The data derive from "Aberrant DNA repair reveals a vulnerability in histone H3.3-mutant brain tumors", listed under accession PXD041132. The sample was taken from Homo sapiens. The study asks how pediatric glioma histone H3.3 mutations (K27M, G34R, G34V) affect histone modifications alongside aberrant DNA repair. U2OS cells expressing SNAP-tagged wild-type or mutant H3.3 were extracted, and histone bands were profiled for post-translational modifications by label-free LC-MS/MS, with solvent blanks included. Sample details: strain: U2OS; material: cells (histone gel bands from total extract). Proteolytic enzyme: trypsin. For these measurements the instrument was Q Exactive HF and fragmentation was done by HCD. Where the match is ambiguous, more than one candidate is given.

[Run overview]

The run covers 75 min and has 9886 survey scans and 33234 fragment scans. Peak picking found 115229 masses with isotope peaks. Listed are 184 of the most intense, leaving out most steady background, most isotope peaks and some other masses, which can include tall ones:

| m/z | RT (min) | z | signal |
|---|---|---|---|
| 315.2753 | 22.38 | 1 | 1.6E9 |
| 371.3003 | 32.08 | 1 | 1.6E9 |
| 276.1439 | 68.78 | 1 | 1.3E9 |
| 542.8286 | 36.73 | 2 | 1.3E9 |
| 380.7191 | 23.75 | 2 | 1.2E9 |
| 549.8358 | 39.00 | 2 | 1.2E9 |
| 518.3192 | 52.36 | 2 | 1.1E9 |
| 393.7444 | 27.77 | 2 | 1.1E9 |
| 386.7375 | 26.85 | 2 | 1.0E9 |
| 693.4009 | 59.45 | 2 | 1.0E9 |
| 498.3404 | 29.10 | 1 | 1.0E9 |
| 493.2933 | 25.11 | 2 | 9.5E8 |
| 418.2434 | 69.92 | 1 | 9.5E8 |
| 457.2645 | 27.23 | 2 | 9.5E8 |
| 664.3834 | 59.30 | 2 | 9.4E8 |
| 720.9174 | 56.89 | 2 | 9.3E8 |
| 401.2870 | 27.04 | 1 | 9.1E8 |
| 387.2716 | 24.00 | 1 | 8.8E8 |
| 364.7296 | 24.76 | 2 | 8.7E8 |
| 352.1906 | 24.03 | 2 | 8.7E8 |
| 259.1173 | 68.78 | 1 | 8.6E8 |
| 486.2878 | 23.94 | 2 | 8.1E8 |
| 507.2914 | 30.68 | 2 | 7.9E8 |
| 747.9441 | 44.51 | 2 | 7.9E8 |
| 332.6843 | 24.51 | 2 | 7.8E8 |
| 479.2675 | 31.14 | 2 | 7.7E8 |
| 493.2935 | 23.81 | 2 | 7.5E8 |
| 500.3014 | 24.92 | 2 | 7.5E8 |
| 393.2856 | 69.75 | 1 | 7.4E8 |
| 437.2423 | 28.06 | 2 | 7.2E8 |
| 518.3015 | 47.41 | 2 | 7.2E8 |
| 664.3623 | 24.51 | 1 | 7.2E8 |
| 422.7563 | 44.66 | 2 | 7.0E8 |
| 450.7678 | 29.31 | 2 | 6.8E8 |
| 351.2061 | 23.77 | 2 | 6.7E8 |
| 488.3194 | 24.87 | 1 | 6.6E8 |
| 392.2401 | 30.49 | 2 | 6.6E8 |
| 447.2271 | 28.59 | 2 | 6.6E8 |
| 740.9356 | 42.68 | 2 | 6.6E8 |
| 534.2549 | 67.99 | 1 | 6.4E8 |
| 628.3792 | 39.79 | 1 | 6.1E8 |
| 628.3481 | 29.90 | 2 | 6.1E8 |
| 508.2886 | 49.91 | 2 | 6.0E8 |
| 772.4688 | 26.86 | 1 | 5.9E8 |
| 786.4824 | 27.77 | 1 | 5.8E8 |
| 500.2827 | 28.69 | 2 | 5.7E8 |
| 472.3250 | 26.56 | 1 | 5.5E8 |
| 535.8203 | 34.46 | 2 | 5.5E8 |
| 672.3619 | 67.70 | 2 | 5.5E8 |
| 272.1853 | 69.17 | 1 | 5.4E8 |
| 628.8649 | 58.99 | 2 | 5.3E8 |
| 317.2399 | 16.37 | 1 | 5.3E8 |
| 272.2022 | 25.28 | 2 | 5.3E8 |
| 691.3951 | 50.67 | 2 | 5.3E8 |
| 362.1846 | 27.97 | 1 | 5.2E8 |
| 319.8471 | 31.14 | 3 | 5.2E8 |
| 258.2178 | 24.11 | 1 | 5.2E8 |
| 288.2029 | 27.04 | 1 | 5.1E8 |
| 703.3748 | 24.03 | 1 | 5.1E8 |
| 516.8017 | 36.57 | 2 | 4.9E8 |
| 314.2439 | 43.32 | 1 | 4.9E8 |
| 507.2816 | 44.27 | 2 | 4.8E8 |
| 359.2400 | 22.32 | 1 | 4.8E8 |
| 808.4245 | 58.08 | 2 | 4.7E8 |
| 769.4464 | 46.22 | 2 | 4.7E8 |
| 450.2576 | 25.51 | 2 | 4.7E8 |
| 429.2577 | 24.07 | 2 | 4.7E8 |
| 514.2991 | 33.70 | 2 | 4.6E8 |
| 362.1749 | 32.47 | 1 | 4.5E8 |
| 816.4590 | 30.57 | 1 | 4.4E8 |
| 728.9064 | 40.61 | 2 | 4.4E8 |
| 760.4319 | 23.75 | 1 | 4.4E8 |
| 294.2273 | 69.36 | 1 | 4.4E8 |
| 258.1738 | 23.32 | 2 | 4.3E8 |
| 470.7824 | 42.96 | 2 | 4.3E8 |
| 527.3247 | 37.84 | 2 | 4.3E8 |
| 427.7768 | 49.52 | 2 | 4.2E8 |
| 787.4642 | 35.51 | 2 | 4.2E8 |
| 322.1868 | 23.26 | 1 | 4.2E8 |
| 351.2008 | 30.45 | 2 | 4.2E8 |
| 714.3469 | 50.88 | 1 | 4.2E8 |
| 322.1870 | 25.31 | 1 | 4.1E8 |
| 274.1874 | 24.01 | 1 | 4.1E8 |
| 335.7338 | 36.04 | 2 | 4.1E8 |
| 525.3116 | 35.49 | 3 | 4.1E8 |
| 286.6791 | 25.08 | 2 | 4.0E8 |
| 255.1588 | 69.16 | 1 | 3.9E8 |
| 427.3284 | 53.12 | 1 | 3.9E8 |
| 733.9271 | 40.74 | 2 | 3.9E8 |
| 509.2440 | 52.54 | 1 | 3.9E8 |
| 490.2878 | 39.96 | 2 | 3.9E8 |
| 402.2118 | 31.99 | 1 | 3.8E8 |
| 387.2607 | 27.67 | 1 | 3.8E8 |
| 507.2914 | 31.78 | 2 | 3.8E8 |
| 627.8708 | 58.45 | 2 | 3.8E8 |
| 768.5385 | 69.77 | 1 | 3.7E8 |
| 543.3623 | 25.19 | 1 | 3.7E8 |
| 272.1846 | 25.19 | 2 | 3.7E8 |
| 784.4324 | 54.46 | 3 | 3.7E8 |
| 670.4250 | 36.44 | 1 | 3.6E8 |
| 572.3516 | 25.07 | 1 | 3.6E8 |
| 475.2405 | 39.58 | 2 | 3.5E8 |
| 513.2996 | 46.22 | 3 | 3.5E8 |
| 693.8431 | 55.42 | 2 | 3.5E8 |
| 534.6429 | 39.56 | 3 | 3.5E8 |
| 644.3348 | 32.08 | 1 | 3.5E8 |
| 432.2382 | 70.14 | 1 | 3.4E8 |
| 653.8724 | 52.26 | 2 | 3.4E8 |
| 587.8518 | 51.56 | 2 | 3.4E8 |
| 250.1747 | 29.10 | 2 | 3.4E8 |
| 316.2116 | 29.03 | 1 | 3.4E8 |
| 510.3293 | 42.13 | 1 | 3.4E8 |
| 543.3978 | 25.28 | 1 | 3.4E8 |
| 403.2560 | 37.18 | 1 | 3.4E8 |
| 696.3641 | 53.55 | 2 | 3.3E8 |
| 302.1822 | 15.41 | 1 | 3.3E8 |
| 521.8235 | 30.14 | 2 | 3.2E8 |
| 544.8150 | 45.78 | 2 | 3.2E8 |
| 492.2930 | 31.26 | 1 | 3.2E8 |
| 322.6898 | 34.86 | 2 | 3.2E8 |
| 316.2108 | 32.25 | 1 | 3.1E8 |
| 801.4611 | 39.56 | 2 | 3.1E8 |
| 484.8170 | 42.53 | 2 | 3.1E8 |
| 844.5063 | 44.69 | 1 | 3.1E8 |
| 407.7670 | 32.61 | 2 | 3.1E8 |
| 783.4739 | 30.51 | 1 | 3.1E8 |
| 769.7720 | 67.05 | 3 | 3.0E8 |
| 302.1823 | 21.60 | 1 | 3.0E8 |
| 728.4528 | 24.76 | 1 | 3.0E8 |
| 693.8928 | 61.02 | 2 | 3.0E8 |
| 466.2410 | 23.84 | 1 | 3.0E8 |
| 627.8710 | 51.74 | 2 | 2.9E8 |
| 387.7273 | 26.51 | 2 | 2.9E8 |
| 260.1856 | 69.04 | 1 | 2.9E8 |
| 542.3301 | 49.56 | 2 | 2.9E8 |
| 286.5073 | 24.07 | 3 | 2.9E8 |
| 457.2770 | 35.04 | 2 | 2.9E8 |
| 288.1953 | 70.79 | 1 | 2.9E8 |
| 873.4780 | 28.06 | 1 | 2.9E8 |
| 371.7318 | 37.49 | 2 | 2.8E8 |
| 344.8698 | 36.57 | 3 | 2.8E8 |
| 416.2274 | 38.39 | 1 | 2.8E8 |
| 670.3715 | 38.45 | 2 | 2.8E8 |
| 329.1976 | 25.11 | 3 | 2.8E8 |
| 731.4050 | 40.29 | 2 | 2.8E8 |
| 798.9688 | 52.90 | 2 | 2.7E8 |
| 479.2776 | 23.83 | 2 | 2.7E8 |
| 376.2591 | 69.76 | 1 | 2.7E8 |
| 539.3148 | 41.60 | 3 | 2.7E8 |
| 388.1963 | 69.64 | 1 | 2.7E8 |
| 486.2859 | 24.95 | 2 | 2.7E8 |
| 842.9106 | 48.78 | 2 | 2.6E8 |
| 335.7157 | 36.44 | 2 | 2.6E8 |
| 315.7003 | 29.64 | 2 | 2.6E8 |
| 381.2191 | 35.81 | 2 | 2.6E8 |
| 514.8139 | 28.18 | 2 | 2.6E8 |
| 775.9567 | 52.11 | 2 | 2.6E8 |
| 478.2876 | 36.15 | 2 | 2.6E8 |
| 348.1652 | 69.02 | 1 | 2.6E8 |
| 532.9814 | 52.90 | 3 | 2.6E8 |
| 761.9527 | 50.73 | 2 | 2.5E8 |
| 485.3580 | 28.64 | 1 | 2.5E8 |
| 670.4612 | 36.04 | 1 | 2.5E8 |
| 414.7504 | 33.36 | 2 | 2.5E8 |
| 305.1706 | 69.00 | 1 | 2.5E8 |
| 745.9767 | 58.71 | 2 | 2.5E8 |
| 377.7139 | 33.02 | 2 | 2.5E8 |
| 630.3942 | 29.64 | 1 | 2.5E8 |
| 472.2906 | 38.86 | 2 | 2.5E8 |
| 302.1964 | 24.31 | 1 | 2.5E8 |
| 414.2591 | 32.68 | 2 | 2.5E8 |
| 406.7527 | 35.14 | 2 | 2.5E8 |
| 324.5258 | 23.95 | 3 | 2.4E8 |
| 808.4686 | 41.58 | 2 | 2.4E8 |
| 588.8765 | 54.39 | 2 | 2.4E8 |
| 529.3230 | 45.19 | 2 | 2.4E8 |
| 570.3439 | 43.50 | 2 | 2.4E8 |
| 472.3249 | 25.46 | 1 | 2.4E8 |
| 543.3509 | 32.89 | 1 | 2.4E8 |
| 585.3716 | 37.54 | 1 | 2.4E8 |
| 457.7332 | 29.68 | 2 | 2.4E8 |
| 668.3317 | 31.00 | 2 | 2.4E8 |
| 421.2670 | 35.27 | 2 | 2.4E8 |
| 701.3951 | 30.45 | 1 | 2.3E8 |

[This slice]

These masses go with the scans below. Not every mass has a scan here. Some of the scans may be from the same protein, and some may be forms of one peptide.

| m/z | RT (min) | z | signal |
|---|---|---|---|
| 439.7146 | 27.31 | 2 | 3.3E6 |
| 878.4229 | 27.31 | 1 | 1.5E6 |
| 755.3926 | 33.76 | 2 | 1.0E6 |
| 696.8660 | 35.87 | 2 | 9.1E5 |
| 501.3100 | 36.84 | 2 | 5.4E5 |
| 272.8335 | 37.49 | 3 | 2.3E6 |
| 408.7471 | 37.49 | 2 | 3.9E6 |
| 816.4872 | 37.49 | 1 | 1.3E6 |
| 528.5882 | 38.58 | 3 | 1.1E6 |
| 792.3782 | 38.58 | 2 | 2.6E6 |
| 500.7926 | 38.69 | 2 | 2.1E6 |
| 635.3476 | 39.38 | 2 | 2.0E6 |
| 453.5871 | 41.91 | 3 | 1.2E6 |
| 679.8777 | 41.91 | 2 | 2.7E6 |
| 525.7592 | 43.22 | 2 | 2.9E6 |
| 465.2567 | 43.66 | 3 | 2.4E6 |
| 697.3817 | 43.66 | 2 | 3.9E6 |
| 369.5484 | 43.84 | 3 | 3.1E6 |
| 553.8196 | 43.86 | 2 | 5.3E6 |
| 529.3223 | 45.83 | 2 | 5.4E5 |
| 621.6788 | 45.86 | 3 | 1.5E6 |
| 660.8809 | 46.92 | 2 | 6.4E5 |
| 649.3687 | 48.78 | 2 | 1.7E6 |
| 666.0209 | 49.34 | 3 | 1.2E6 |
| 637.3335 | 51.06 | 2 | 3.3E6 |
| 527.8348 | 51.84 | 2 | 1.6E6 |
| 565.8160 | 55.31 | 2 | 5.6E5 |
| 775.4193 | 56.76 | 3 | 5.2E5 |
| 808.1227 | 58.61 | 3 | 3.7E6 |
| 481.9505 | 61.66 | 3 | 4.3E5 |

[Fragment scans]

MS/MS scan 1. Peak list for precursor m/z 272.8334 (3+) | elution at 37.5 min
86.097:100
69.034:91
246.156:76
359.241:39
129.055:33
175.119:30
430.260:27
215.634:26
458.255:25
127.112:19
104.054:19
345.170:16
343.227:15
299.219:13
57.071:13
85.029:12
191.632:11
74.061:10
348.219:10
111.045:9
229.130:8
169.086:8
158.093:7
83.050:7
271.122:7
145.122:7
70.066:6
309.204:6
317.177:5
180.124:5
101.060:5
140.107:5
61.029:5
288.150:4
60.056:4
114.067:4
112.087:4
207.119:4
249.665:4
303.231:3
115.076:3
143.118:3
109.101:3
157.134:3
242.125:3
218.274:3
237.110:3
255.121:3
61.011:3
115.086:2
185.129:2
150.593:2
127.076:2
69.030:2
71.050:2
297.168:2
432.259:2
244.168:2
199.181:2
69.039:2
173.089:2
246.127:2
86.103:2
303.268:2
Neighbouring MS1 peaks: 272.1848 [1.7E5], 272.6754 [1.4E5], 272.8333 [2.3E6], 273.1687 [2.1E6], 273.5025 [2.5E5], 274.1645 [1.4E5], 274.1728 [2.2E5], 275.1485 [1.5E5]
Labelled peaks: 175.119 is y1 +R, 246.156 is y2 +A, 359.241 is y3 +L, 180.124 is y3^2, 343.227 is y6^2 +RGL, 288.150 is b2 +MR, 345.170 is b3 +G, 173.089 is b3^2, 458.255 is b4 +L, 158.093 is y1-17, 229.130 is y2-17, 271.122 is b2-17, 317.177 is a3, 430.260 is a4, 157.134 is int(LA-28), 185.129 is int(LA), 86.097 is Imm-L/I, 104.054 is Imm-M, 112.087 is Imm-R-17
Top candidate: MRGLLAR, 95%
From: Cytochrome c oxidase subunit 6C (COX6C, P09669)

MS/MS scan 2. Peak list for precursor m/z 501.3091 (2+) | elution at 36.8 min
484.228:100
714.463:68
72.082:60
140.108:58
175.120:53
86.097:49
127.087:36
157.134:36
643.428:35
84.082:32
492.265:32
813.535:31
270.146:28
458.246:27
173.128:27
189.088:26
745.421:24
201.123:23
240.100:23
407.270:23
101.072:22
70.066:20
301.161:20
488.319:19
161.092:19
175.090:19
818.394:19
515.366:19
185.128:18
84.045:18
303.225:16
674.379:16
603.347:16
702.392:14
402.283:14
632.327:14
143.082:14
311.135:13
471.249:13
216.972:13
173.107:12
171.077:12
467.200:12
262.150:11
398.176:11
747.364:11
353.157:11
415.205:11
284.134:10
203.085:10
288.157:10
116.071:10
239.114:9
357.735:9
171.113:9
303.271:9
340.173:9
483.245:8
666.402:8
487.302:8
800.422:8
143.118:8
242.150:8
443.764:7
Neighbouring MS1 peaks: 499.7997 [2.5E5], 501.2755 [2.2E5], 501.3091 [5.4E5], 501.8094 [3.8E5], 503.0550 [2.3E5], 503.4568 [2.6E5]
Labelled peaks: 175.120 is y1 +R, 402.283 is y3 +VK, 515.366 is y4 +L, 643.428 is y5 +Q, 714.463 is y6 +A, 357.735 is y6^2, 813.535 is y7 +V, 407.270 is y7^2, 189.088 is b2 +ST, 288.157 is b3 +V, 171.077 is b2-18, 270.146 is b3-18, 161.092 is a2, 72.082 is Imm-V, 84.045 is Imm-Q-17, 84.082 is Imm-K-17, 86.097 is Imm-L/I, 101.072 is Imm-Q
Top candidate: STVAQLVKR, 99%
From: ATP synthase F(1) complex subunit alpha, mitochondrial (ATP5F1A, P25705)

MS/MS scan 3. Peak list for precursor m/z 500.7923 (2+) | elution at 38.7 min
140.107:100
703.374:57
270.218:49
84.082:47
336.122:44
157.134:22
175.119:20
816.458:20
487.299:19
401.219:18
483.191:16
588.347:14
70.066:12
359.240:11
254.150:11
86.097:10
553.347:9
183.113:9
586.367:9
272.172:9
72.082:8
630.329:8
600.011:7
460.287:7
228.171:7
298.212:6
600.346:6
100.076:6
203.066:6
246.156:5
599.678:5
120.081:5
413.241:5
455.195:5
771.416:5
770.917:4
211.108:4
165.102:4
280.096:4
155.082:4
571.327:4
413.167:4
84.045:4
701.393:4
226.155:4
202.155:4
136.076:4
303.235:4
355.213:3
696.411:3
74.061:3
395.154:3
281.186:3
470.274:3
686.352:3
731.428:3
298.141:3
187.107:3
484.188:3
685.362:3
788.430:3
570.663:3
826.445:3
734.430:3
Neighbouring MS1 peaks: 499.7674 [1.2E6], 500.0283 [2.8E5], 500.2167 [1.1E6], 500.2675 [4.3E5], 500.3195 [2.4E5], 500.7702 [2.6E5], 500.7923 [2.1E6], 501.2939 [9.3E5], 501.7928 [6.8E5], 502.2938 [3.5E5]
Labelled peaks: 175.119 is y1 +R, 246.156 is y2 +A, 359.240 is y3 +I, 460.287 is y4 +T, 588.347 is y5 +Q, 703.374 is y6 +D, 816.458 is y7 +L, 298.212 is b2 +K[+56.0262]L, 413.241 is b3 +D, 685.362 is y6-18, 686.352 is y6-17, 281.186 is b2-17, 157.134 is a1, 270.218 is a2, 74.061 is Imm-T, 84.045 is Imm-Q-17, 86.097 is Imm-L/I
Top candidate: K[+56.0262]LDQTIAR, 85%
From: SWI/SNF-related matrix-associated actin-dependent regulator of chromatin subfamily D member 2 (SMARCD2, Q92925)

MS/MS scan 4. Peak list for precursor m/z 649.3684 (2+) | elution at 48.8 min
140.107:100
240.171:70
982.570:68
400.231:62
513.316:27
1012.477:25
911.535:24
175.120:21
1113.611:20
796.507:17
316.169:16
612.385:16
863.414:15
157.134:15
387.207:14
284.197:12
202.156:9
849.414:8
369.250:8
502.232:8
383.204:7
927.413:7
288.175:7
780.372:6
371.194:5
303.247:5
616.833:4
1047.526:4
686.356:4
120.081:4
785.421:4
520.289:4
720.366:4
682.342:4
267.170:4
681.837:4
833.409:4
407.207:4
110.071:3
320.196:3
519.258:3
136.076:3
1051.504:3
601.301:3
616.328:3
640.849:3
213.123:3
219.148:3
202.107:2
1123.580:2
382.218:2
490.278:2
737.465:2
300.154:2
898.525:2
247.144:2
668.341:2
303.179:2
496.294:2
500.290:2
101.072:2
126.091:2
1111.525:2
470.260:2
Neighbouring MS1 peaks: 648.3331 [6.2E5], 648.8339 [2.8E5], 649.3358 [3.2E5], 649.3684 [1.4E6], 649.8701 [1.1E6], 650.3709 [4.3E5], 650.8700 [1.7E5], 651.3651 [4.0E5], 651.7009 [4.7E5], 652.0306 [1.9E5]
Labelled peaks: 175.120 is y1 +R, 303.179 is y2 +Q, 400.231 is y3 +P, 513.316 is y4 +L, 612.385 is y5 +V, 796.507 is y6 +K[+56.0262], 911.535 is y7 +D, 982.570 is y8 +A, 1113.611 is y9 +M, 316.169 is b2 +K[+56.0262]M, 387.207 is b3 +A, 502.232 is b4 +D, 686.356 is b5 +K[+56.0262], 785.421 is b6 +V, 382.218 is y3-18, 383.204 is y3-17, 496.294 is y4-17, 668.341 is b5-18, 157.134 is a1, 288.175 is a2, 284.197 is int(K[+56.0262]V), 300.154 is int(DK[+56.0262]), 371.194 is int(ADK[+56.0262]), 470.260 is int(ADK[+56.0262]V), 101.072 is Imm-Q
Top candidate: K[+56.0262]MADK[+56.0262]VLPQR, 85%
From: SWI/SNF-related matrix-associated actin-dependent regulator of chromatin subfamily D member 2 (SMARCD2, Q92925)

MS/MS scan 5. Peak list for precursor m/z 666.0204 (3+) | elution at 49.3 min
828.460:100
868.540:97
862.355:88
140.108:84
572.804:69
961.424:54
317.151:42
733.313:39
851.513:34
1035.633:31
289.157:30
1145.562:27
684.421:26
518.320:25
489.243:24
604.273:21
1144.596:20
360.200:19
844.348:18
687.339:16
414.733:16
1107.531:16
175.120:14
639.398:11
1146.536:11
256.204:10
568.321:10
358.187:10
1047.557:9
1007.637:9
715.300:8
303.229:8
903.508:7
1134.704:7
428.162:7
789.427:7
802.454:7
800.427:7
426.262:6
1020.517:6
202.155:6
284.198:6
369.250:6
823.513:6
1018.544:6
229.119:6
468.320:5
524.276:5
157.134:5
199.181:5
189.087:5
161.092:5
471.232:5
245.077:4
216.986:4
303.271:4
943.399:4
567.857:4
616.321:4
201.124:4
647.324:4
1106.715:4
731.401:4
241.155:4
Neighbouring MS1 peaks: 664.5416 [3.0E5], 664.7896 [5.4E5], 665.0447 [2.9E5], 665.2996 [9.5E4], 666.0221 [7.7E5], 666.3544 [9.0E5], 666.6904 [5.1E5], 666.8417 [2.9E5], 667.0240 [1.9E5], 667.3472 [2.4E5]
Labelled peaks: 175.120 is y1 +R, 360.200 is y4 +AGG, 489.243 is y5 +E, 604.273 is y6 +D, 733.313 is y7 +E, 862.355 is y8 +E, 961.424 is y9 +V, 358.187 is b3 +NSR, 568.321 is b5 +PL, 851.513 is b7 +VK[+56.0262], 426.262 is b7^2, 1035.633 is b8 +K[+56.0262], 518.320 is b8^2, 1134.704 is b9 +V, 567.857 is b9^2, 471.232 is y5-18, 715.300 is y7-18, 844.348 is y8-18, 823.513 is a7, 1007.637 is a8, 1106.715 is a9, 201.124 is int(VE-28), 229.119 is int(VE), 245.077 is int(ED), 256.204 is int(VK[+56.0262]-28), 284.198 is int(VK[+56.0262]), 369.250 is int(K[+56.0262]K[+56.0262]), 468.320 is int(VK[+56.0262]K[+56.0262])
Top candidate: NSRPLVK[+56.0262]K[+56.0262]VEEDEAGGR, 90%
From: Ubiquitin recognition factor in ER-associated degradation protein 1 (UFD1, Q92890)

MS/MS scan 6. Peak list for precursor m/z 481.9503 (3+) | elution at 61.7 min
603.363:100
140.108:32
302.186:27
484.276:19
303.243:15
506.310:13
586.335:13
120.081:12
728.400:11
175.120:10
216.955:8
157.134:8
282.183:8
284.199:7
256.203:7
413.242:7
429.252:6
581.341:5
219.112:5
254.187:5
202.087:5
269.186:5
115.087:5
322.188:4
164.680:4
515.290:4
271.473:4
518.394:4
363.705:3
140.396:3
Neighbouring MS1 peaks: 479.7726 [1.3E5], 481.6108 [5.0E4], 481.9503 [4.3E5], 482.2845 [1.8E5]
Labelled peaks: 175.120 is y1 +R, 322.188 is y2 +F, 506.310 is y3 +K[+56.0262], 603.363 is y4 +P, 302.186 is y4^2, 284.199 is b2 +K[+56.0262]V, 413.242 is b3 +E, 484.276 is b4 +A, 728.400 is b6 +PF, 586.335 is y4-17, 157.134 is a1, 256.203 is a2, 254.187 is int(PK[+56.0262]-28), 282.183 is int(PK[+56.0262]), 429.252 is int(PK[+56.0262]F), 120.081 is Imm-F
Top candidate: K[+56.0262]VEAPFIPK[+56.0262]FR, 50%; or [+56.0262]-KVEAPFIPK[+56.0262]FR, 40%
The doubt is over which residue is modified.
From: cAMP-dependent protein kinase catalytic subunit beta (PRKACB, P22694)

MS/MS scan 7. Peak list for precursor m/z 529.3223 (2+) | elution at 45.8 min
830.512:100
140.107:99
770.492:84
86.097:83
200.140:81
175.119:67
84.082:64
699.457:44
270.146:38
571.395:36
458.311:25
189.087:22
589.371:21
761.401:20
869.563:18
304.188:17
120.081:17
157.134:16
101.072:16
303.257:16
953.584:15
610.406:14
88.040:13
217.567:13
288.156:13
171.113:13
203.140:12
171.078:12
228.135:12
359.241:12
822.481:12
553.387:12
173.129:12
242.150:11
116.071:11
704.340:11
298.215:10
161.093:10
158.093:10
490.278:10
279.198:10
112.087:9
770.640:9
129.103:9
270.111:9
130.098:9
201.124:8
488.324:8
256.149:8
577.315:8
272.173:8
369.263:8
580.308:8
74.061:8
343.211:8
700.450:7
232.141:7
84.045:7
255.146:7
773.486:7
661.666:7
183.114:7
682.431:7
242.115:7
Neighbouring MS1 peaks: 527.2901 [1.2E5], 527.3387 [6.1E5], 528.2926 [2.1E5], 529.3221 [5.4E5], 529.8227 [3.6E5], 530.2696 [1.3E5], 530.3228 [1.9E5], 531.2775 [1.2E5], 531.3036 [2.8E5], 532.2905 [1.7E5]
Against scan 2, the neutral mass is about 56.03 Da heavier. Shared peaks include scan 2's b2, b3 and y1. Shifted by that mass: that scan's y3 to 458.311, y4 to 571.395, y5 to 699.457, y6 to 770.492, y7 to 869.563.
Labelled peaks: 175.119 is y1 +R, 359.241 is y2 +K[+56.0262], 458.311 is y3 +V, 571.395 is y4 +L, 699.457 is y5 +Q, 770.492 is y6 +A, 869.563 is y7 +V, 189.087 is b2 +ST, 288.156 is b3 +V, 158.093 is y1-17, 553.387 is y4-18, 682.431 is y5-17, 953.584 is y8-17, 171.078 is b2-18, 270.146 is b3-18, 161.093 is a2, 74.061 is Imm-T, 84.045 is Imm-Q-17, 86.097 is Imm-L/I, 101.072 is Imm-Q, 112.087 is Imm-R-17
Top candidate: STVAQLVK[+56.0262]R, 90%
From: ATP synthase F(1) complex subunit alpha, mitochondrial (ATP5F1A, P25705)

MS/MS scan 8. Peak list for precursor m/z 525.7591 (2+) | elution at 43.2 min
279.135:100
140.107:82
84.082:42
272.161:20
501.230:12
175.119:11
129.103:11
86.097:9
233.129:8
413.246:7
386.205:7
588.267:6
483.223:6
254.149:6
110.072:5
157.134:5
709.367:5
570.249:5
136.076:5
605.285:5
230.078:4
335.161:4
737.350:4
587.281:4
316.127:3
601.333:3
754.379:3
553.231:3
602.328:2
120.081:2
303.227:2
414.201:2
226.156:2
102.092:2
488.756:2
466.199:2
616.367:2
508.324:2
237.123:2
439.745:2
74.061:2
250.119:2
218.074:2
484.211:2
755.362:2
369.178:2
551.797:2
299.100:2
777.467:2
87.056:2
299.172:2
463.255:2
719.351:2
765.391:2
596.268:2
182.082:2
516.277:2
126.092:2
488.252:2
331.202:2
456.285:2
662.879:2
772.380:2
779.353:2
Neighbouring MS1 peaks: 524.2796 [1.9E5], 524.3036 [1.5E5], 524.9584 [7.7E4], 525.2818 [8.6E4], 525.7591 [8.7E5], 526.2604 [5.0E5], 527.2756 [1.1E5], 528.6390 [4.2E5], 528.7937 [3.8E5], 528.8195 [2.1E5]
Labelled peaks: 182.082 is y1 +Y, 279.135 is y2 +P, 463.255 is y3 +K[+56.0262], 779.353 is y6 +NDS, 272.161 is b2 +SK[+56.0262], 386.205 is b3 +N, 501.230 is b4 +D, 588.267 is b5 +S, 772.380 is b6 +K[+56.0262], 254.149 is b2-18, 369.178 is b3-17, 483.223 is b4-18, 484.211 is b4-17, 570.249 is b5-18, 754.379 is b6-18, 755.362 is b6-17, 414.201 is int(K[+56.0262]ND), 87.056 is Imm-N, 136.076 is Imm-Y
Top candidate: SK[+56.0262]NDSK[+56.0262]PY, 90%
From: CUGBP Elav-like family member 1 (CELF1, Q92879) (or a close relative)

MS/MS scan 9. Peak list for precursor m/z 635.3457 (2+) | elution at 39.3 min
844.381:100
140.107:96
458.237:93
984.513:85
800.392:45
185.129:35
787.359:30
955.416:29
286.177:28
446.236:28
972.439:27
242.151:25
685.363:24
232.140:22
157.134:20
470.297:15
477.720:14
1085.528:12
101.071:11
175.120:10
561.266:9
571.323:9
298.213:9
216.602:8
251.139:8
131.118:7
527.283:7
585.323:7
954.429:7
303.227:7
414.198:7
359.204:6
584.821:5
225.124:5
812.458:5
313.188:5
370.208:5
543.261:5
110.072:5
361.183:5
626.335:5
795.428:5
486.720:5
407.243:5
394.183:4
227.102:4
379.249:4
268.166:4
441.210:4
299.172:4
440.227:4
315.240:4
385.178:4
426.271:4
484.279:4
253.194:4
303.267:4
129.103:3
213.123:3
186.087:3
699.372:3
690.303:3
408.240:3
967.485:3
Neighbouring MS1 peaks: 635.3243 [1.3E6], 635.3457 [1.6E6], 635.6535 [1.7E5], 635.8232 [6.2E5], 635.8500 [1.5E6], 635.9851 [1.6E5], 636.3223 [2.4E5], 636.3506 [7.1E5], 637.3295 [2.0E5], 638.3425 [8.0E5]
Labelled peaks: 175.120 is y1 +R, 232.140 is y2 +G, 361.183 is y3 +E, 458.237 is y4 +P, 571.323 is y5 +I, 685.363 is y6 +N, 800.392 is y7 +D, 984.513 is y8 +K[+56.0262], 584.821 is y9^2 +K[+56.0262], 286.177 is b2 +TK[+56.0262], 470.297 is b3 +K[+56.0262], 585.323 is b4 +D, 699.372 is b5 +N, 812.458 is b6 +I, 440.227 is y4-18, 441.210 is y4-17, 967.485 is y8-17, 268.166 is b2-18, 795.428 is b6-17, 626.335 is prec-18^2, 414.198 is int(K[+56.0262]DN), 484.279 is int(K[+56.0262]K[+56.0262]D), 527.283 is int(K[+56.0262]DNI)
Top candidate: TK[+56.0262]K[+56.0262]DNIPEGR, 90%
From: Complement C3 (C3, Q2UVX4, Bos taurus), a common contaminant

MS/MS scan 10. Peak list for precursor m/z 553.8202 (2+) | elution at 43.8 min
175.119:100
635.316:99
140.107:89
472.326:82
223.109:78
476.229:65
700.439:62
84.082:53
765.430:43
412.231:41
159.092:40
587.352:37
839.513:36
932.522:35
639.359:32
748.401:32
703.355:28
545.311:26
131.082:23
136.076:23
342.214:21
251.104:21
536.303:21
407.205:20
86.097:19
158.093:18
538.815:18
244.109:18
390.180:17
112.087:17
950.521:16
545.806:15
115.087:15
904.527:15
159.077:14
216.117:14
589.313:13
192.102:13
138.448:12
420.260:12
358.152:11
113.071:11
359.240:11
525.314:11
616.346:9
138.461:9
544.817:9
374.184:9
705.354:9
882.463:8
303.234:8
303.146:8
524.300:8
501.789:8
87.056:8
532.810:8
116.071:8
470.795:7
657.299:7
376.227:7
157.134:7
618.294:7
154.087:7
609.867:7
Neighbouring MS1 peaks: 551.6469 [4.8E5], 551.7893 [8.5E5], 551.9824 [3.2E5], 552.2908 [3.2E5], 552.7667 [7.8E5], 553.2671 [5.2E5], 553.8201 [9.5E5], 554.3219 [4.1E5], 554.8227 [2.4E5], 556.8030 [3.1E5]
Labelled peaks: 175.119 is y1 +R, 359.240 is y2 +K[+56.0262], 472.326 is y3 +I, 587.352 is y4 +D, 700.439 is y5 +L, 251.104 is b2 +SY, 407.205 is b3 +R, 635.316 is b5 +LD, 748.401 is b6 +I, 932.522 is b7 +K[+56.0262], 158.093 is y1-17, 342.214 is y2-17, 839.513 is y6-17, 420.260 is y6-17^2, 501.789 is y7-17^2, 390.180 is b3-17, 618.294 is b5-17, 223.109 is a2, 904.527 is a7, 544.817 is prec-18^2, 545.311 is prec-17^2, 86.097 is Imm-L/I, 112.087 is Imm-R-17, 136.076 is Imm-Y
Top candidate: SYRLDIK[+56.0262]R, 90%
From: Histone acetyltransferase type B catalytic subunit (HAT1, O14929)

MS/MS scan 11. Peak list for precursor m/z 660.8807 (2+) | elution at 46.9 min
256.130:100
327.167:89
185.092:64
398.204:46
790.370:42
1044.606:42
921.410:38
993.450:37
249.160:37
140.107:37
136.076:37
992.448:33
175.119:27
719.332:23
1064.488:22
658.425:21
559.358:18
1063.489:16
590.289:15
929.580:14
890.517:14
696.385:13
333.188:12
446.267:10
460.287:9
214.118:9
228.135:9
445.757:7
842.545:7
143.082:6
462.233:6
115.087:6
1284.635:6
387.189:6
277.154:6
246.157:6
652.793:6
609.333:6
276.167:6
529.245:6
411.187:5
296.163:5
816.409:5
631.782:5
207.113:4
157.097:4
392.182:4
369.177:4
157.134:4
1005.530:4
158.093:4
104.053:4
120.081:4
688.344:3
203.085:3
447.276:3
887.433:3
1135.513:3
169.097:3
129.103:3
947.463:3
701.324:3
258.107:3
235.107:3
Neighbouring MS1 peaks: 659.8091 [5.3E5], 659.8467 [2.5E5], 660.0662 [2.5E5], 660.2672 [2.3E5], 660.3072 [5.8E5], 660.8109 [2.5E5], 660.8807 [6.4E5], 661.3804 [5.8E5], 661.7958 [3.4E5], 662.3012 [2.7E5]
Labelled peaks: 175.119 is y1 +R, 276.167 is y2 +T, 460.287 is y3 +K[+56.0262], 559.358 is y4 +V, 658.425 is y5 +V, 842.545 is y6 +K[+56.0262], 929.580 is y7 +S, 1044.606 is y8 +D, 277.154 is b2 +YI, 392.182 is b3 +D, 158.093 is y1-17, 249.160 is a2, 369.177 is int(DSK[+56.0262]-18), 387.189 is int(DSK[+56.0262]), 136.076 is Imm-Y
Top candidate: YIDSK[+56.0262]VVK[+56.0262]TR, 90%
From: Transforming growth factor beta-2 proprotein (TGFB2, P61812)

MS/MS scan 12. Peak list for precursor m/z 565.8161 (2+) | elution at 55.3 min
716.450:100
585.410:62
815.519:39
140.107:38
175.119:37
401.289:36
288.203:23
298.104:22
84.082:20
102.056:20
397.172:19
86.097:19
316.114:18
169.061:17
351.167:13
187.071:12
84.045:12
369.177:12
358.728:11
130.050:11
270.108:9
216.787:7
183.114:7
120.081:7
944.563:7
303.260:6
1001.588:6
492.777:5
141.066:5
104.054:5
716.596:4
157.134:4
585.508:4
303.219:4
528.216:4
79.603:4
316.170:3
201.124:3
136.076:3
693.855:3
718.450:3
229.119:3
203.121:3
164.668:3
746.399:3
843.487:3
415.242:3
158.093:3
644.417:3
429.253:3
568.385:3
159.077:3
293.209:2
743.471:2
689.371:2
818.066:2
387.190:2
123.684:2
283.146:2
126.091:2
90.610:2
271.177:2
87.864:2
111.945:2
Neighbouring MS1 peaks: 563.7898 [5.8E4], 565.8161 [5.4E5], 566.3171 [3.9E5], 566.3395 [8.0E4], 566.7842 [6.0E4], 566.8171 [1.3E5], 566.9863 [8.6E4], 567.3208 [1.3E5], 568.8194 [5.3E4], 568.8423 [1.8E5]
Labelled peaks: 175.119 is y1 +R, 288.203 is y2 +L, 401.289 is y3 +L, 585.410 is y4 +K[+56.0262], 293.209 is y4^2, 716.450 is y5 +M, 358.728 is y5^2, 815.519 is y6 +V, 944.563 is y7 +E, 1001.588 is y8 +G, 187.071 is b2 +EG, 316.114 is b3 +E, 158.093 is y1-17, 271.177 is y2-17, 568.385 is y4-17, 492.777 is y8-17^2, 169.061 is b2-18, 298.104 is b3-18, 397.172 is b4-18, 528.216 is b5-18, 102.056 is a1, 159.077 is a2, 201.124 is int(EV-28), 229.119 is int(EV), 316.170 is int(MK[+56.0262]), 429.253 is int(MK[+56.0262]L), 84.045 is Imm-E-18, 86.097 is Imm-L/I, 104.054 is Imm-M
Top candidate: EGEVMK[+56.0262]LLR, 90%
From: Mitochondrial disaggregase (CLPB, Q9H078)

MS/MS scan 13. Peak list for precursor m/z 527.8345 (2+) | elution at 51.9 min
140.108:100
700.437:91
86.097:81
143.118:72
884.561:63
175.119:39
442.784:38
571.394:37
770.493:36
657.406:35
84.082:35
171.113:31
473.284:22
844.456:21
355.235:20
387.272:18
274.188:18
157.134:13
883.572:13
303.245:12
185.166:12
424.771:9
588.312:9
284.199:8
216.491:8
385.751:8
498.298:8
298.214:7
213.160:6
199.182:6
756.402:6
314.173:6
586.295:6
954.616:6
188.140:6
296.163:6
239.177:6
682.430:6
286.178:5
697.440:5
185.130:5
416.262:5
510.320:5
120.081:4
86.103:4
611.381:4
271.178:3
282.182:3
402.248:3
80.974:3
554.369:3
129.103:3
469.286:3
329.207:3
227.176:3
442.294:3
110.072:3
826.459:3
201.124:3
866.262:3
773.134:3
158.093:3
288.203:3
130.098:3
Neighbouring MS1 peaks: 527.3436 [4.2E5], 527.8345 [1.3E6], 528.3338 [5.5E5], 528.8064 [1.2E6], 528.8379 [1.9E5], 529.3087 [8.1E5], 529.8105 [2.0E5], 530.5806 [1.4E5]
Labelled peaks: 175.119 is y1 +R, 274.188 is y2 +V, 387.272 is y3 +I, 571.394 is y4 +K[+56.0262], 700.437 is y5 +E, 884.561 is y6 +K[+56.0262], 442.784 is y6^2, 171.113 is b2 +GL, 355.235 is b3 +K[+56.0262], 158.093 is y1-17, 554.369 is y4-17, 682.430 is y5-18, 143.118 is a2, 185.166 is int(IV-28), 213.160 is int(IV), 286.178 is int(K[+56.0262]E-28), 296.163 is int(K[+56.0262]E-18), 298.214 is int(LK[+56.0262]), 314.173 is int(K[+56.0262]E), 611.381 is int(LK[+56.0262]EK[+56.0262]), 86.097 is Imm-L/I
Top candidate: GLK[+56.0262]EK[+56.0262]IVR, 90%
From: U3 small nucleolar RNA-associated protein 18 homolog (UTP18, Q9Y5J1)

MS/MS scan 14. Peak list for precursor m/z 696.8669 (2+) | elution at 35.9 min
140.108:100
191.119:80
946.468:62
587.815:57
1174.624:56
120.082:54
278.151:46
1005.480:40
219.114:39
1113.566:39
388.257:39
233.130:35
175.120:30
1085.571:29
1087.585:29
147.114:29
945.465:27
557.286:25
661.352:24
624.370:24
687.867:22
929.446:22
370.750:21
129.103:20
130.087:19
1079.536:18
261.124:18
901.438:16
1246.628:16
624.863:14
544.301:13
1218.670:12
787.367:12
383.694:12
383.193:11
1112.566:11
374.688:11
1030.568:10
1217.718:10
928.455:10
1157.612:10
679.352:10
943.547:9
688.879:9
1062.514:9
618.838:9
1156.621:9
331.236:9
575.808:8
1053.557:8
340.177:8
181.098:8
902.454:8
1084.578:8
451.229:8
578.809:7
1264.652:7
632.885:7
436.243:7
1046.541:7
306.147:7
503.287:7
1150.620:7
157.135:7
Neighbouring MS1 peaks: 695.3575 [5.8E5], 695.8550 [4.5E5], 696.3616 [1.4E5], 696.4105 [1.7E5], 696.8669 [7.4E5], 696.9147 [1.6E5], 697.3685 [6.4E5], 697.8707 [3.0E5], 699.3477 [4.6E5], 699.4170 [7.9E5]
Labelled peaks: 147.114 is y1 +K, 331.236 is y2 +K[+56.0262], 388.257 is y3 +G, 503.287 is y4 +D, 943.547 is y8, 1030.568 is y9 +S, 1087.585 is y10 +G, 544.301 is y10^2, 1174.624 is y11 +S, 587.815 is y11^2, 661.352 is y12^2 +F, 219.114 is b2 +AF, 306.147 is b3 +S, 1005.480 is b10, 1062.514 is b11 +G, 1246.628 is b12 +K[+56.0262], 129.103 is y1-18, 130.087 is y1-17, 1156.621 is y11-18, 578.809 is y11-18^2, 191.119 is a2, 278.151 is a3, 687.867 is prec-18^2, 120.082 is Imm-F
Top candidate: AFSGSGNRLDGK[+56.0262]K, 90%
From: Ubiquitin recognition factor in ER-associated degradation protein 1 (UFD1, Q92890)

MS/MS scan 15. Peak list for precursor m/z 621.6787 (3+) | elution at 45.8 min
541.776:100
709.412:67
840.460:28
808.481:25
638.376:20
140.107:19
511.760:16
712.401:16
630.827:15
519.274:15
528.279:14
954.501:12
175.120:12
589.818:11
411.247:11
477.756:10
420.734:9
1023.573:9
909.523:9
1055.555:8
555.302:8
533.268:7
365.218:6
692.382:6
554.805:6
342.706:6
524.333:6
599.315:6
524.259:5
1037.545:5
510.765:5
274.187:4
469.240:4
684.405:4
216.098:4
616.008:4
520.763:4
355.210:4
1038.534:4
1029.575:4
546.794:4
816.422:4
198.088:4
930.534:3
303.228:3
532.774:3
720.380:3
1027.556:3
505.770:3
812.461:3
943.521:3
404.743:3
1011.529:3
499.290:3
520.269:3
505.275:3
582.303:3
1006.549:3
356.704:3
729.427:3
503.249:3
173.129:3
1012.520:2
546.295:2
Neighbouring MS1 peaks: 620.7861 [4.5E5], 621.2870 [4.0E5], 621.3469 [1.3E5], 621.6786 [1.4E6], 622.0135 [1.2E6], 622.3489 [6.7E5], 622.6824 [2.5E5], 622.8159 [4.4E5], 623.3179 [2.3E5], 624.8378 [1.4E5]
Labelled peaks: 175.120 is y1 +R, 274.187 is y2 +V, 411.247 is y3 +H, 524.333 is y4 +L, 638.376 is y5 +N, 709.412 is y6 +A, 355.210 is y6^2, 808.481 is y7 +V, 404.743 is y7^2, 909.523 is y8 +T, 1023.573 is y9 +N, 599.315 is b4, 712.401 is b5 +L, 356.704 is b5^2, 840.460 is b6 +Q, 420.734 is b6^2, 954.501 is b7 +N, 477.756 is b7^2, 1055.555 is b8 +T, 528.279 is b8^2, 692.382 is y6-17, 1006.549 is y9-17, 469.240 is b7-17^2, 1037.545 is b8-18, 1038.534 is b8-17, 519.274 is b8-18^2, 684.405 is a5, 812.461 is a6, 1027.556 is a8, 616.008 is prec-17^3, 198.088 is int(NT-18), 216.098 is int(NT)
Top candidate: [+56.0262]-KERELQNTVANLHVR, 55%; or K[+56.0262]ERELQNTVANLHVR, 35%
The doubt is over which residue is modified.
From: Secretory carrier-associated membrane protein 2 (SCAMP2, O15127)

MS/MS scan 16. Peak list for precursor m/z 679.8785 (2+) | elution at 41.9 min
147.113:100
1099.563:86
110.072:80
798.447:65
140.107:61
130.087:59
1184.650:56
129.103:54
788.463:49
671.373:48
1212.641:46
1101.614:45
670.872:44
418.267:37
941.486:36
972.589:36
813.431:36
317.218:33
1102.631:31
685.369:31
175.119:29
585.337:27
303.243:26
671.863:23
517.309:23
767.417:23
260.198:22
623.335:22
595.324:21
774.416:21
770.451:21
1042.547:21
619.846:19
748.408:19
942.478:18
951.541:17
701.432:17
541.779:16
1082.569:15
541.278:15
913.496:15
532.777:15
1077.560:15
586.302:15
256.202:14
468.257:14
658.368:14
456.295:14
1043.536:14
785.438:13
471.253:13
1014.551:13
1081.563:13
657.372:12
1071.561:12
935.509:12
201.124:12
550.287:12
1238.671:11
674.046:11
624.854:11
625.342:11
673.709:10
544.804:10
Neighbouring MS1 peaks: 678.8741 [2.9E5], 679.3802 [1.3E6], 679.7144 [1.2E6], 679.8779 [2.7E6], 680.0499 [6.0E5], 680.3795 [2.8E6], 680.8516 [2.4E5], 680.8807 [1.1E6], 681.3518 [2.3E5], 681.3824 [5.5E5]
Labelled peaks: 147.113 is y1 +K, 260.198 is y2 +I, 317.218 is y3 +G, 418.267 is y4 +T, 774.416 is y7 +PMQ, 623.335 is y11^2, 201.124 is b2 +IS, 456.295 is b4 +VR, 585.337 is b5 +E, 813.431 is b7 +PM, 941.486 is b8 +Q, 471.253 is b8^2, 1042.547 is b9 +T, 1099.563 is b10 +G, 550.287 is b10^2, 1212.641 is b11 +I, 129.103 is y1-18, 130.087 is y1-17, 1081.563 is b10-18, 541.278 is b10-18^2, 541.779 is b10-17^2, 785.438 is a7, 913.496 is a8, 1071.561 is a10, 1184.650 is a11, 670.872 is prec-18^2, 671.373 is prec-17^2, 1082.569 is b10-18+i
Top candidate: ISVREPMQTGIK, 99%
From: ATP synthase F(1) complex subunit alpha, mitochondrial (ATP5F1A, P25705)

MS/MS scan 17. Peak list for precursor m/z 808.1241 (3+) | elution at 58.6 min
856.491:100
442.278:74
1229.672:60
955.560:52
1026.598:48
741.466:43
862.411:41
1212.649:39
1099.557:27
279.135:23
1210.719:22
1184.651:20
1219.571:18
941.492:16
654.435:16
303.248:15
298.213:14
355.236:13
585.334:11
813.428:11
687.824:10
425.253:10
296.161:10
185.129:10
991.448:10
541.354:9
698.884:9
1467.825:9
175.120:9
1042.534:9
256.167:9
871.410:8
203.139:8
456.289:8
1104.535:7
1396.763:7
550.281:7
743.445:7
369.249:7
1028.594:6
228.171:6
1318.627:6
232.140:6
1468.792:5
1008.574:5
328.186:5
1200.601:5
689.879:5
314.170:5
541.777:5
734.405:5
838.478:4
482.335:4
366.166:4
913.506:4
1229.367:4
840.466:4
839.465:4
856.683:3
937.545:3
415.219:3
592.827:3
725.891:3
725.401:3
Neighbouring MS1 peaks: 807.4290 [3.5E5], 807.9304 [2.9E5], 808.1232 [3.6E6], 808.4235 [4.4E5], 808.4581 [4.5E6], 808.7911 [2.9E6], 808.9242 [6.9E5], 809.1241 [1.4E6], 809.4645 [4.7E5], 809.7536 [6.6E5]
Relative to scan 16, this peptide measures about 1063.61 Da heavier. Recurring here: scan 16's b4, b5, b7, b8, b9, b10, b10^2 and b11. Shifted by that mass: scan 16's y1 to 1210.719 (y11 here).
Labelled peaks: 175.120 is y1 +R, 232.140 is y2 +G, 442.278 is y4 +PI, 541.354 is y5 +V, 654.435 is y6 +L, 741.466 is y7 +S, 856.491 is y8 +D, 955.560 is y9 +V, 1026.598 is y10 +A, 1210.719 is y11 +K[+56.0262], 456.289 is b4, 585.334 is b5 +E, 813.428 is b7 +PM, 941.492 is b8 +Q, 1042.534 is b9 +T, 1099.557 is b10 +G, 550.281 is b10^2, 1212.649 is b11 +I, 1396.763 is b12 +K[+56.0262], 698.884 is b12^2, 1467.825 is b13 +A, 734.405 is b13^2, 425.253 is y4-17, 838.478 is y8-18, 839.465 is y8-17, 937.545 is y9-18, 1008.574 is y10-18, 541.777 is b10-17^2, 689.879 is b12-18^2, 725.401 is b13-18^2, 725.891 is b13-17^2, 1184.651 is a11, 228.171 is int(K[+56.0262]A-28), 256.167 is int(K[+56.0262]A), 298.213 is int(IK[+56.0262]), 355.236 is int(GIK[+56.0262]), 369.249 is int(IK[+56.0262]A), 415.219 is int(VDSL), 840.466 is y8-17+i
Top candidate: ISVREPMQTGIK[+56.0262]AVDSLVPIGR, 90%
From: ATP synthase F(1) complex subunit alpha, mitochondrial (ATP5F1A, P25705)

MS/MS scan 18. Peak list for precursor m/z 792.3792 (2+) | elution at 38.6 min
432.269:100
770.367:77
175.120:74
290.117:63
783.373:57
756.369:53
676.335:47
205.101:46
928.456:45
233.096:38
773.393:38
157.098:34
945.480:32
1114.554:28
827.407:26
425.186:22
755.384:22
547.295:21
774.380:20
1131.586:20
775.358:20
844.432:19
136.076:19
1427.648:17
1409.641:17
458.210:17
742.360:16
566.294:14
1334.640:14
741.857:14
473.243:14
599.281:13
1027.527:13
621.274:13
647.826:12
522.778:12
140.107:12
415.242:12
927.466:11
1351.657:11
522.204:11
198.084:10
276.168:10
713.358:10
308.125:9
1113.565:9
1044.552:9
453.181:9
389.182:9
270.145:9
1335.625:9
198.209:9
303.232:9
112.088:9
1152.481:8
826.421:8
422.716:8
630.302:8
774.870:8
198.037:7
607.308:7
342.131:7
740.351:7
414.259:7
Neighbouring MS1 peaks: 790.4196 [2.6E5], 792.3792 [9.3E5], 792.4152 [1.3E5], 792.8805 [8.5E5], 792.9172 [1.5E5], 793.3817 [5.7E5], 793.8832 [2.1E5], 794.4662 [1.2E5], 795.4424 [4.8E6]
Labelled peaks: 175.120 is y1 +R, 432.269 is y3 +TR, 547.295 is y4 +D, 676.335 is y5 +E, 773.393 is y6 +P, 844.432 is y7 +A, 422.716 is y7^2, 945.480 is y8 +T, 473.243 is y8^2, 1044.552 is y9 +V, 522.778 is y9^2, 1131.586 is y10 +S, 566.294 is y10^2, 647.826 is y11^2 +Y, 1351.657 is y12 +G, 741.857 is y13^2 +M, 233.096 is b2 +TM, 290.117 is b3 +G, 453.181 is b4 +Y, 1152.481 is b11, 1409.641 is b13 +TR, 414.259 is y3-18, 415.242 is y3-17, 755.384 is y6-18, 756.369 is y6-17, 826.421 is y7-18, 827.407 is y7-17, 927.466 is y8-18, 928.456 is y8-17, 1027.527 is y9-17, 1113.565 is y10-18, 1114.554 is y10-17, 1334.640 is y12-17, 522.204 is b5-18, 621.274 is b6-18, 205.101 is a2, 425.186 is a4, 783.373 is prec-18^2, 270.145 is int(TAP), 308.125 is int(GYS), 342.131 is int(PED), 599.281 is int(PEDTR), 112.088 is Imm-R-17, 136.076 is Imm-Y, 742.360 is y13^2+i
Top candidate: TMGYSVTAPEDTRR, 99%
From: Phosphomannomutase 2 (PMM2, O15305)

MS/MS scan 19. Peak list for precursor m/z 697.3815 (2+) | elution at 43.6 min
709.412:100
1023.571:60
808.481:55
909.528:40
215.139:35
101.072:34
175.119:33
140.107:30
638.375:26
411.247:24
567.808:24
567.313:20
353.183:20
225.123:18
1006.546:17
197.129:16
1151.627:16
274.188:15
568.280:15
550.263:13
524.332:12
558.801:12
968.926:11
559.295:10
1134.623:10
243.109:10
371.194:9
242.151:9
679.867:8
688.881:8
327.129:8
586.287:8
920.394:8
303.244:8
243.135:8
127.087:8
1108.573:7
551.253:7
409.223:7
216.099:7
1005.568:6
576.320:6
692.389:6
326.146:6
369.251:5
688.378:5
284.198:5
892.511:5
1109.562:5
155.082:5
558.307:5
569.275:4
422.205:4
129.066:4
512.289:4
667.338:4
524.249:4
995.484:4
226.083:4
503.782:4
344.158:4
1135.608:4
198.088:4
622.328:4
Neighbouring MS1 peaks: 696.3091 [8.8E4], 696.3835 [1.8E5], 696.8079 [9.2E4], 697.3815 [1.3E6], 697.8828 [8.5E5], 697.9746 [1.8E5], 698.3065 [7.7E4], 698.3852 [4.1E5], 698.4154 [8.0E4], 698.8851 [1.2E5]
Labelled peaks: 175.119 is y1 +R, 274.188 is y2 +V, 411.247 is y3 +H, 524.332 is y4 +L, 638.375 is y5 +N, 709.412 is y6 +A, 808.481 is y7 +V, 909.528 is y8 +T, 1023.571 is y9 +N, 512.289 is y9^2, 1151.627 is y10 +Q, 576.320 is y10^2, 243.135 is b2 +EL, 371.194 is b3 +Q, 586.287 is b5 +NT, 692.389 is y6-17, 1005.568 is y9-18, 1006.546 is y9-17, 503.782 is y9-17^2, 567.313 is y10-18^2, 567.808 is y10-17^2, 225.123 is b2-18, 353.183 is b3-18, 667.338 is b6-18, 215.139 is a2, 688.378 is prec-18^2, 198.088 is int(NT-18), 216.099 is int(NT), 242.151 is int(LQ), 243.109 is int(QN), 326.146 is int(QNT-18), 344.158 is int(QNT), 101.072 is Imm-Q, 688.881 is prec-18^2+i
Top candidate: ELQNTVANLHVR, 99%
From: Secretory carrier-associated membrane protein 2 (SCAMP2, O15127)

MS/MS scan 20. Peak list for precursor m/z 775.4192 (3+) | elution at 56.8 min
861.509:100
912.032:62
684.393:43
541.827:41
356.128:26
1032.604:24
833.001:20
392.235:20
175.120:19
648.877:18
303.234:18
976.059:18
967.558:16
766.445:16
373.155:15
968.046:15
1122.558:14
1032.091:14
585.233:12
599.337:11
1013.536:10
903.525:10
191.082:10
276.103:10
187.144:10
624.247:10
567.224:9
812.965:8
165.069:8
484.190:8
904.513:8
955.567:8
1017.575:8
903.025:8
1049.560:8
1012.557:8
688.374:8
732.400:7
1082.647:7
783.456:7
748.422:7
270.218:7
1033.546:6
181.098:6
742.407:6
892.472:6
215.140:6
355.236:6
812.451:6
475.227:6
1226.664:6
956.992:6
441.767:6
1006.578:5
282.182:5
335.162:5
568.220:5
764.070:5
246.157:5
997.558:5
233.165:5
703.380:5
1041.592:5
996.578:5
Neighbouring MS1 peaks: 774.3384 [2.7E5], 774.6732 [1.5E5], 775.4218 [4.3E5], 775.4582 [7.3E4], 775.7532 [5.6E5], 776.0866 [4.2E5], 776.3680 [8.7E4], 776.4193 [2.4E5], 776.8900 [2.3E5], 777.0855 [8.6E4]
Labelled peaks: 175.120 is y1 +R, 783.456 is y7, 392.235 is y7^2, 441.767 is y8^2 +V, 1082.647 is y10 +SL, 541.827 is y10^2, 599.337 is y11^2 +D, 648.877 is y12^2 +V, 684.393 is y13^2 +A, 833.001 is y15^2 +IK[+56.0262], 861.509 is y16^2 +G, 912.032 is y17^2 +T, 976.059 is y18^2 +Q, 766.445 is y7-17, 903.025 is y17-18^2, 903.525 is y17-17^2, 967.558 is y18-17^2, 356.128 is b3-18, 484.190 is b4-18, 585.233 is b5-18, 276.103 is int(M[+15.9949]Q), 355.236 is int(GIK[+56.0262]), 373.155 is int(PM[+15.9949]Q)
Top candidate: EPM[+15.9949]QTGIK[+56.0262]AVDSLVPIGRGQR, 85%
From: ATP synthase F(1) complex subunit alpha, mitochondrial (ATP5F1A, P25705)

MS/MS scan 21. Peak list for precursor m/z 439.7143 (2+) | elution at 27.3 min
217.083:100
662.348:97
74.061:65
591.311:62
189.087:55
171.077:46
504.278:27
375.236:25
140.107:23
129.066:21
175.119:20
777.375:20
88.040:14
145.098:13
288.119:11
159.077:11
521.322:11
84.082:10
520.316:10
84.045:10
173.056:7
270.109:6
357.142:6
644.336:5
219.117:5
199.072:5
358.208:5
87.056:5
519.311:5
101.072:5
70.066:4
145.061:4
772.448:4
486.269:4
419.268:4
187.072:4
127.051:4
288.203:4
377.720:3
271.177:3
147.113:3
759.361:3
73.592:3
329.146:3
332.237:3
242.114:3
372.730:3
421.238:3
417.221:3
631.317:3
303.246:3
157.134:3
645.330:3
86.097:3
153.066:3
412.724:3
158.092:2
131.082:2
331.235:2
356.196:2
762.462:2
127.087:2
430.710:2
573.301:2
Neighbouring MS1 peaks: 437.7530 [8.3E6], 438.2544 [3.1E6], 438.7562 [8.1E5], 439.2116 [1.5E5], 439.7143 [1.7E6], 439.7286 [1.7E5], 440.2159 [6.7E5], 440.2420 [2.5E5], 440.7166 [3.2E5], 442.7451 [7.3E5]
Labelled peaks: 175.119 is y1 +R, 288.203 is y2 +I, 375.236 is y3 +S, 504.278 is y4 +E, 591.311 is y5 +S, 662.348 is y6 +A, 777.375 is y7 +D, 217.083 is b2 +TD, 288.119 is b3 +A, 158.092 is y1-17, 271.177 is y2-17, 358.208 is y3-17, 486.269 is y4-18, 573.301 is y5-18, 644.336 is y6-18, 759.361 is y7-18, 199.072 is b2-18, 270.109 is b3-18, 357.142 is b4-18, 74.061 is a1, 189.087 is a2, 430.710 is prec-18^2, 131.082 is int(AS-28), 159.077 is int(AS), 187.072 is int(DA), 84.045 is Imm-E-18, 86.097 is Imm-L/I, 88.040 is Imm-D
Top candidate: TDASESIR, 99%
From: Nucleoside diphosphate kinase homolog 7 (NME7, Q9Y5B8)

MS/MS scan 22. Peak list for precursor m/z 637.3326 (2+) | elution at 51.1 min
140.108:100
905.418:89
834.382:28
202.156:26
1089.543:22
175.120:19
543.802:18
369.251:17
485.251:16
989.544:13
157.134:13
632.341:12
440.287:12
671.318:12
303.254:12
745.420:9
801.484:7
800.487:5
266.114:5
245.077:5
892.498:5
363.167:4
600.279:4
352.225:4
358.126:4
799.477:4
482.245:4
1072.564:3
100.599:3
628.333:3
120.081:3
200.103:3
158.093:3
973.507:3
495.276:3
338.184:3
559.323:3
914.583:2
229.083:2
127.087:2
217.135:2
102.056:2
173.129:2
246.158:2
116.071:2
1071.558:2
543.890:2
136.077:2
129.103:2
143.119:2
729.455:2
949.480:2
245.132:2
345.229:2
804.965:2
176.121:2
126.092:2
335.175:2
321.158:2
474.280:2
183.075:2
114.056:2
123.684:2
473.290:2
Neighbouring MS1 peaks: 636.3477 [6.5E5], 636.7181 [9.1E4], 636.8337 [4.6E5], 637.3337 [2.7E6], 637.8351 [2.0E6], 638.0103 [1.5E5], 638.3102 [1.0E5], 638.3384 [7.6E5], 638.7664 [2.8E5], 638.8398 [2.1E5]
Labelled peaks: 175.120 is y1 +R, 338.184 is y2 +Y, 485.251 is y3 +F, 600.279 is y4 +D, 671.318 is y5 +A, 834.382 is y6 +Y, 905.418 is y7 +A, 1089.543 is y8 +K[+56.0262], 369.251 is b2 +K[+56.0262]K[+56.0262], 440.287 is b3 +A, 158.093 is y1-17, 321.158 is y2-17, 352.225 is b2-17, 157.134 is a1, 628.333 is prec-18^2, 120.081 is Imm-F, 136.077 is Imm-Y, 176.121 is y1+i
Top candidate: K[+56.0262]K[+56.0262]AYADFYR, 85%
From: Cytochrome c oxidase subunit 6C (COX6C, P09669)

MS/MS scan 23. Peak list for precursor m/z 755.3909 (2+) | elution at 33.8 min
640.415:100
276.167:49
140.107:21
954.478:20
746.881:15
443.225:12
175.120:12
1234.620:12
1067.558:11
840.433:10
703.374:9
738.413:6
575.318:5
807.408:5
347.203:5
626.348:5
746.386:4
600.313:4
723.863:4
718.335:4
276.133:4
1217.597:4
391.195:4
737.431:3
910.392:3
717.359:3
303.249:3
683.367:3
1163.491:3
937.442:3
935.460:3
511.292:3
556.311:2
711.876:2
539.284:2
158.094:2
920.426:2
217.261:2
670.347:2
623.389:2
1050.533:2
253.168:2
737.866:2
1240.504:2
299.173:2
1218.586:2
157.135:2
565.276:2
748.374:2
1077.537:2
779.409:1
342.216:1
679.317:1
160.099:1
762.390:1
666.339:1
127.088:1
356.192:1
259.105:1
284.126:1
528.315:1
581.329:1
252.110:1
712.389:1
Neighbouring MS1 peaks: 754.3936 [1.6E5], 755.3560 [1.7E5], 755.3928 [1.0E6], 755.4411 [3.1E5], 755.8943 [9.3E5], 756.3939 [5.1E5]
Labelled peaks: 175.120 is y1 +R, 276.167 is y2 +T, 391.195 is y3 +D, 575.318 is y4 +K[+56.0262], 703.374 is y5 +Q, 840.433 is y6 +H, 954.478 is y7 +N, 1067.558 is y8 +L, 626.348 is y9^2 +K[+56.0262], 683.367 is y10^2 +N, 711.876 is y11^2 +G, 259.105 is b3 +SGN, 443.225 is b4 +K[+56.0262], 556.311 is b5 +L, 670.347 is b6 +N, 807.408 is b7 +H, 935.460 is b8 +Q, 1234.620 is b10 +K[+56.0262]D, 158.094 is y1-17, 937.442 is y7-17, 1050.533 is y8-17, 539.284 is b5-17, 1217.597 is b10-17, 528.315 is a5, 746.386 is prec-18^2, 746.881 is prec-17^2, 252.110 is int(NH), 299.173 is int(NK[+56.0262]), 356.192 is int(GNK[+56.0262]), 565.276 is int(HQK[+56.0262]D)
Top candidate: SGNK[+56.0262]LNHQK[+56.0262]DTR, 90%
From: UAP56-interacting factor (FYTTD1, Q96QD9)

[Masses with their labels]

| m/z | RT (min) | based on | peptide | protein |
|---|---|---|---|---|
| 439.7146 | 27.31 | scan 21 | TDASESIR | NME7 |
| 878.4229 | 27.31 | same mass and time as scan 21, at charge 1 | TDASESIR | NME7 |
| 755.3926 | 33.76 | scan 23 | SGNK[+56.0262]LNHQK[+56.0262]DTR | FYTTD1 |
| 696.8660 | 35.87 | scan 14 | AFSGSGNRLDGK[+56.0262]K | UFD1 |
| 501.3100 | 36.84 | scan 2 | STVAQLVKR | ATP5F1A |
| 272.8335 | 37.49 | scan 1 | MRGLLAR | COX6C |
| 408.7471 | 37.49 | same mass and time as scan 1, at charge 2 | MRGLLAR | COX6C |
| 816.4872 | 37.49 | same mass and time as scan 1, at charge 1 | MRGLLAR | COX6C |
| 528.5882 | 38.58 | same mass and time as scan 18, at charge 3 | TMGYSVTAPEDTRR | PMM2 |
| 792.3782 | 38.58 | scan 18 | TMGYSVTAPEDTRR | PMM2 |
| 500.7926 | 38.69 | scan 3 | K[+56.0262]LDQTIAR | SMARCD2 |
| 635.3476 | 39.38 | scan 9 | TK[+56.0262]K[+56.0262]DNIPEGR | C3 of Bos taurus, a contaminant |
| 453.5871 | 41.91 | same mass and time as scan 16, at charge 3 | ISVREPMQTGIK | ATP5F1A |
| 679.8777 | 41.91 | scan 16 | ISVREPMQTGIK | ATP5F1A |
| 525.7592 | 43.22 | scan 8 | SK[+56.0262]NDSK[+56.0262]PY | CELF1 (or a close relative) |
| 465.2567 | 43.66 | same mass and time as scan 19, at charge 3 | ELQNTVANLHVR | SCAMP2 |
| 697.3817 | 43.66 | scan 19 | ELQNTVANLHVR | SCAMP2 |
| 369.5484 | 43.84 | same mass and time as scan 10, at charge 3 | SYRLDIK[+56.0262]R | HAT1 |
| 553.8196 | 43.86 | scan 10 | SYRLDIK[+56.0262]R | HAT1 |
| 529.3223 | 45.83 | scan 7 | STVAQLVK[+56.0262]R | ATP5F1A |
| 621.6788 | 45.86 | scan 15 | [+56.0262]-KERELQNTVANLHVR (site uncertain) | SCAMP2 |
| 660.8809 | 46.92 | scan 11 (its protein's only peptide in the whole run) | YIDSK[+56.0262]VVK[+56.0262]TR | TGFB2 (rests on one peptide) |
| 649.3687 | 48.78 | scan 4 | K[+56.0262]MADK[+56.0262]VLPQR | SMARCD2 |
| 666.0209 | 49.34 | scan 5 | NSRPLVK[+56.0262]K[+56.0262]VEEDEAGGR | UFD1 |
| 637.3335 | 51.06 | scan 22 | K[+56.0262]K[+56.0262]AYADFYR | COX6C |
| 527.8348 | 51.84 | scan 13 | GLK[+56.0262]EK[+56.0262]IVR | UTP18 |
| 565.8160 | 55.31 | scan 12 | EGEVMK[+56.0262]LLR | CLPB |
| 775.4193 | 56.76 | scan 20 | EPM[+15.9949]QTGIK[+56.0262]AVDSLVPIGRGQR | ATP5F1A |
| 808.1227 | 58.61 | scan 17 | ISVREPMQTGIK[+56.0262]AVDSLVPIGR | ATP5F1A |
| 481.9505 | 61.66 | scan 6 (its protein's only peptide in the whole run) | K[+56.0262]VEAPFIPK[+56.0262]FR (site uncertain) | PRKACB (rests on one peptide) |

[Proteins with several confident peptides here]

- Scans 1 and 22: 2 peptides of Cytochrome c oxidase subunit 6C (COX6C, P09669). These scans cover residues 11-17 and 46-54 of its 75 residues.
- Scans 2, 7, 16, 17 and 20: 4 peptides of ATP synthase F(1) complex subunit alpha, mitochondrial (ATP5F1A, P25705). These scans cover residues 183-207 and 254-262 of its 553 residues.
- Scans 3 and 4: 2 peptides of SWI/SNF-related matrix-associated actin-dependent regulator of chromatin subfamily D member 2 (SMARCD2, Q92925). These scans cover residues 139-148 and 168-175 of its 531 residues.
- Scans 5 and 14: 2 peptides of Ubiquitin recognition factor in ER-associated degradation protein 1 (UFD1, Q92890). These scans cover residues 227-239 and 273-289 of its 307 residues.
- Scans 15 and 19: 2 peptides of Secretory carrier-associated membrane protein 2 (SCAMP2, O15127). These scans cover residues 102-116 of its 329 residues.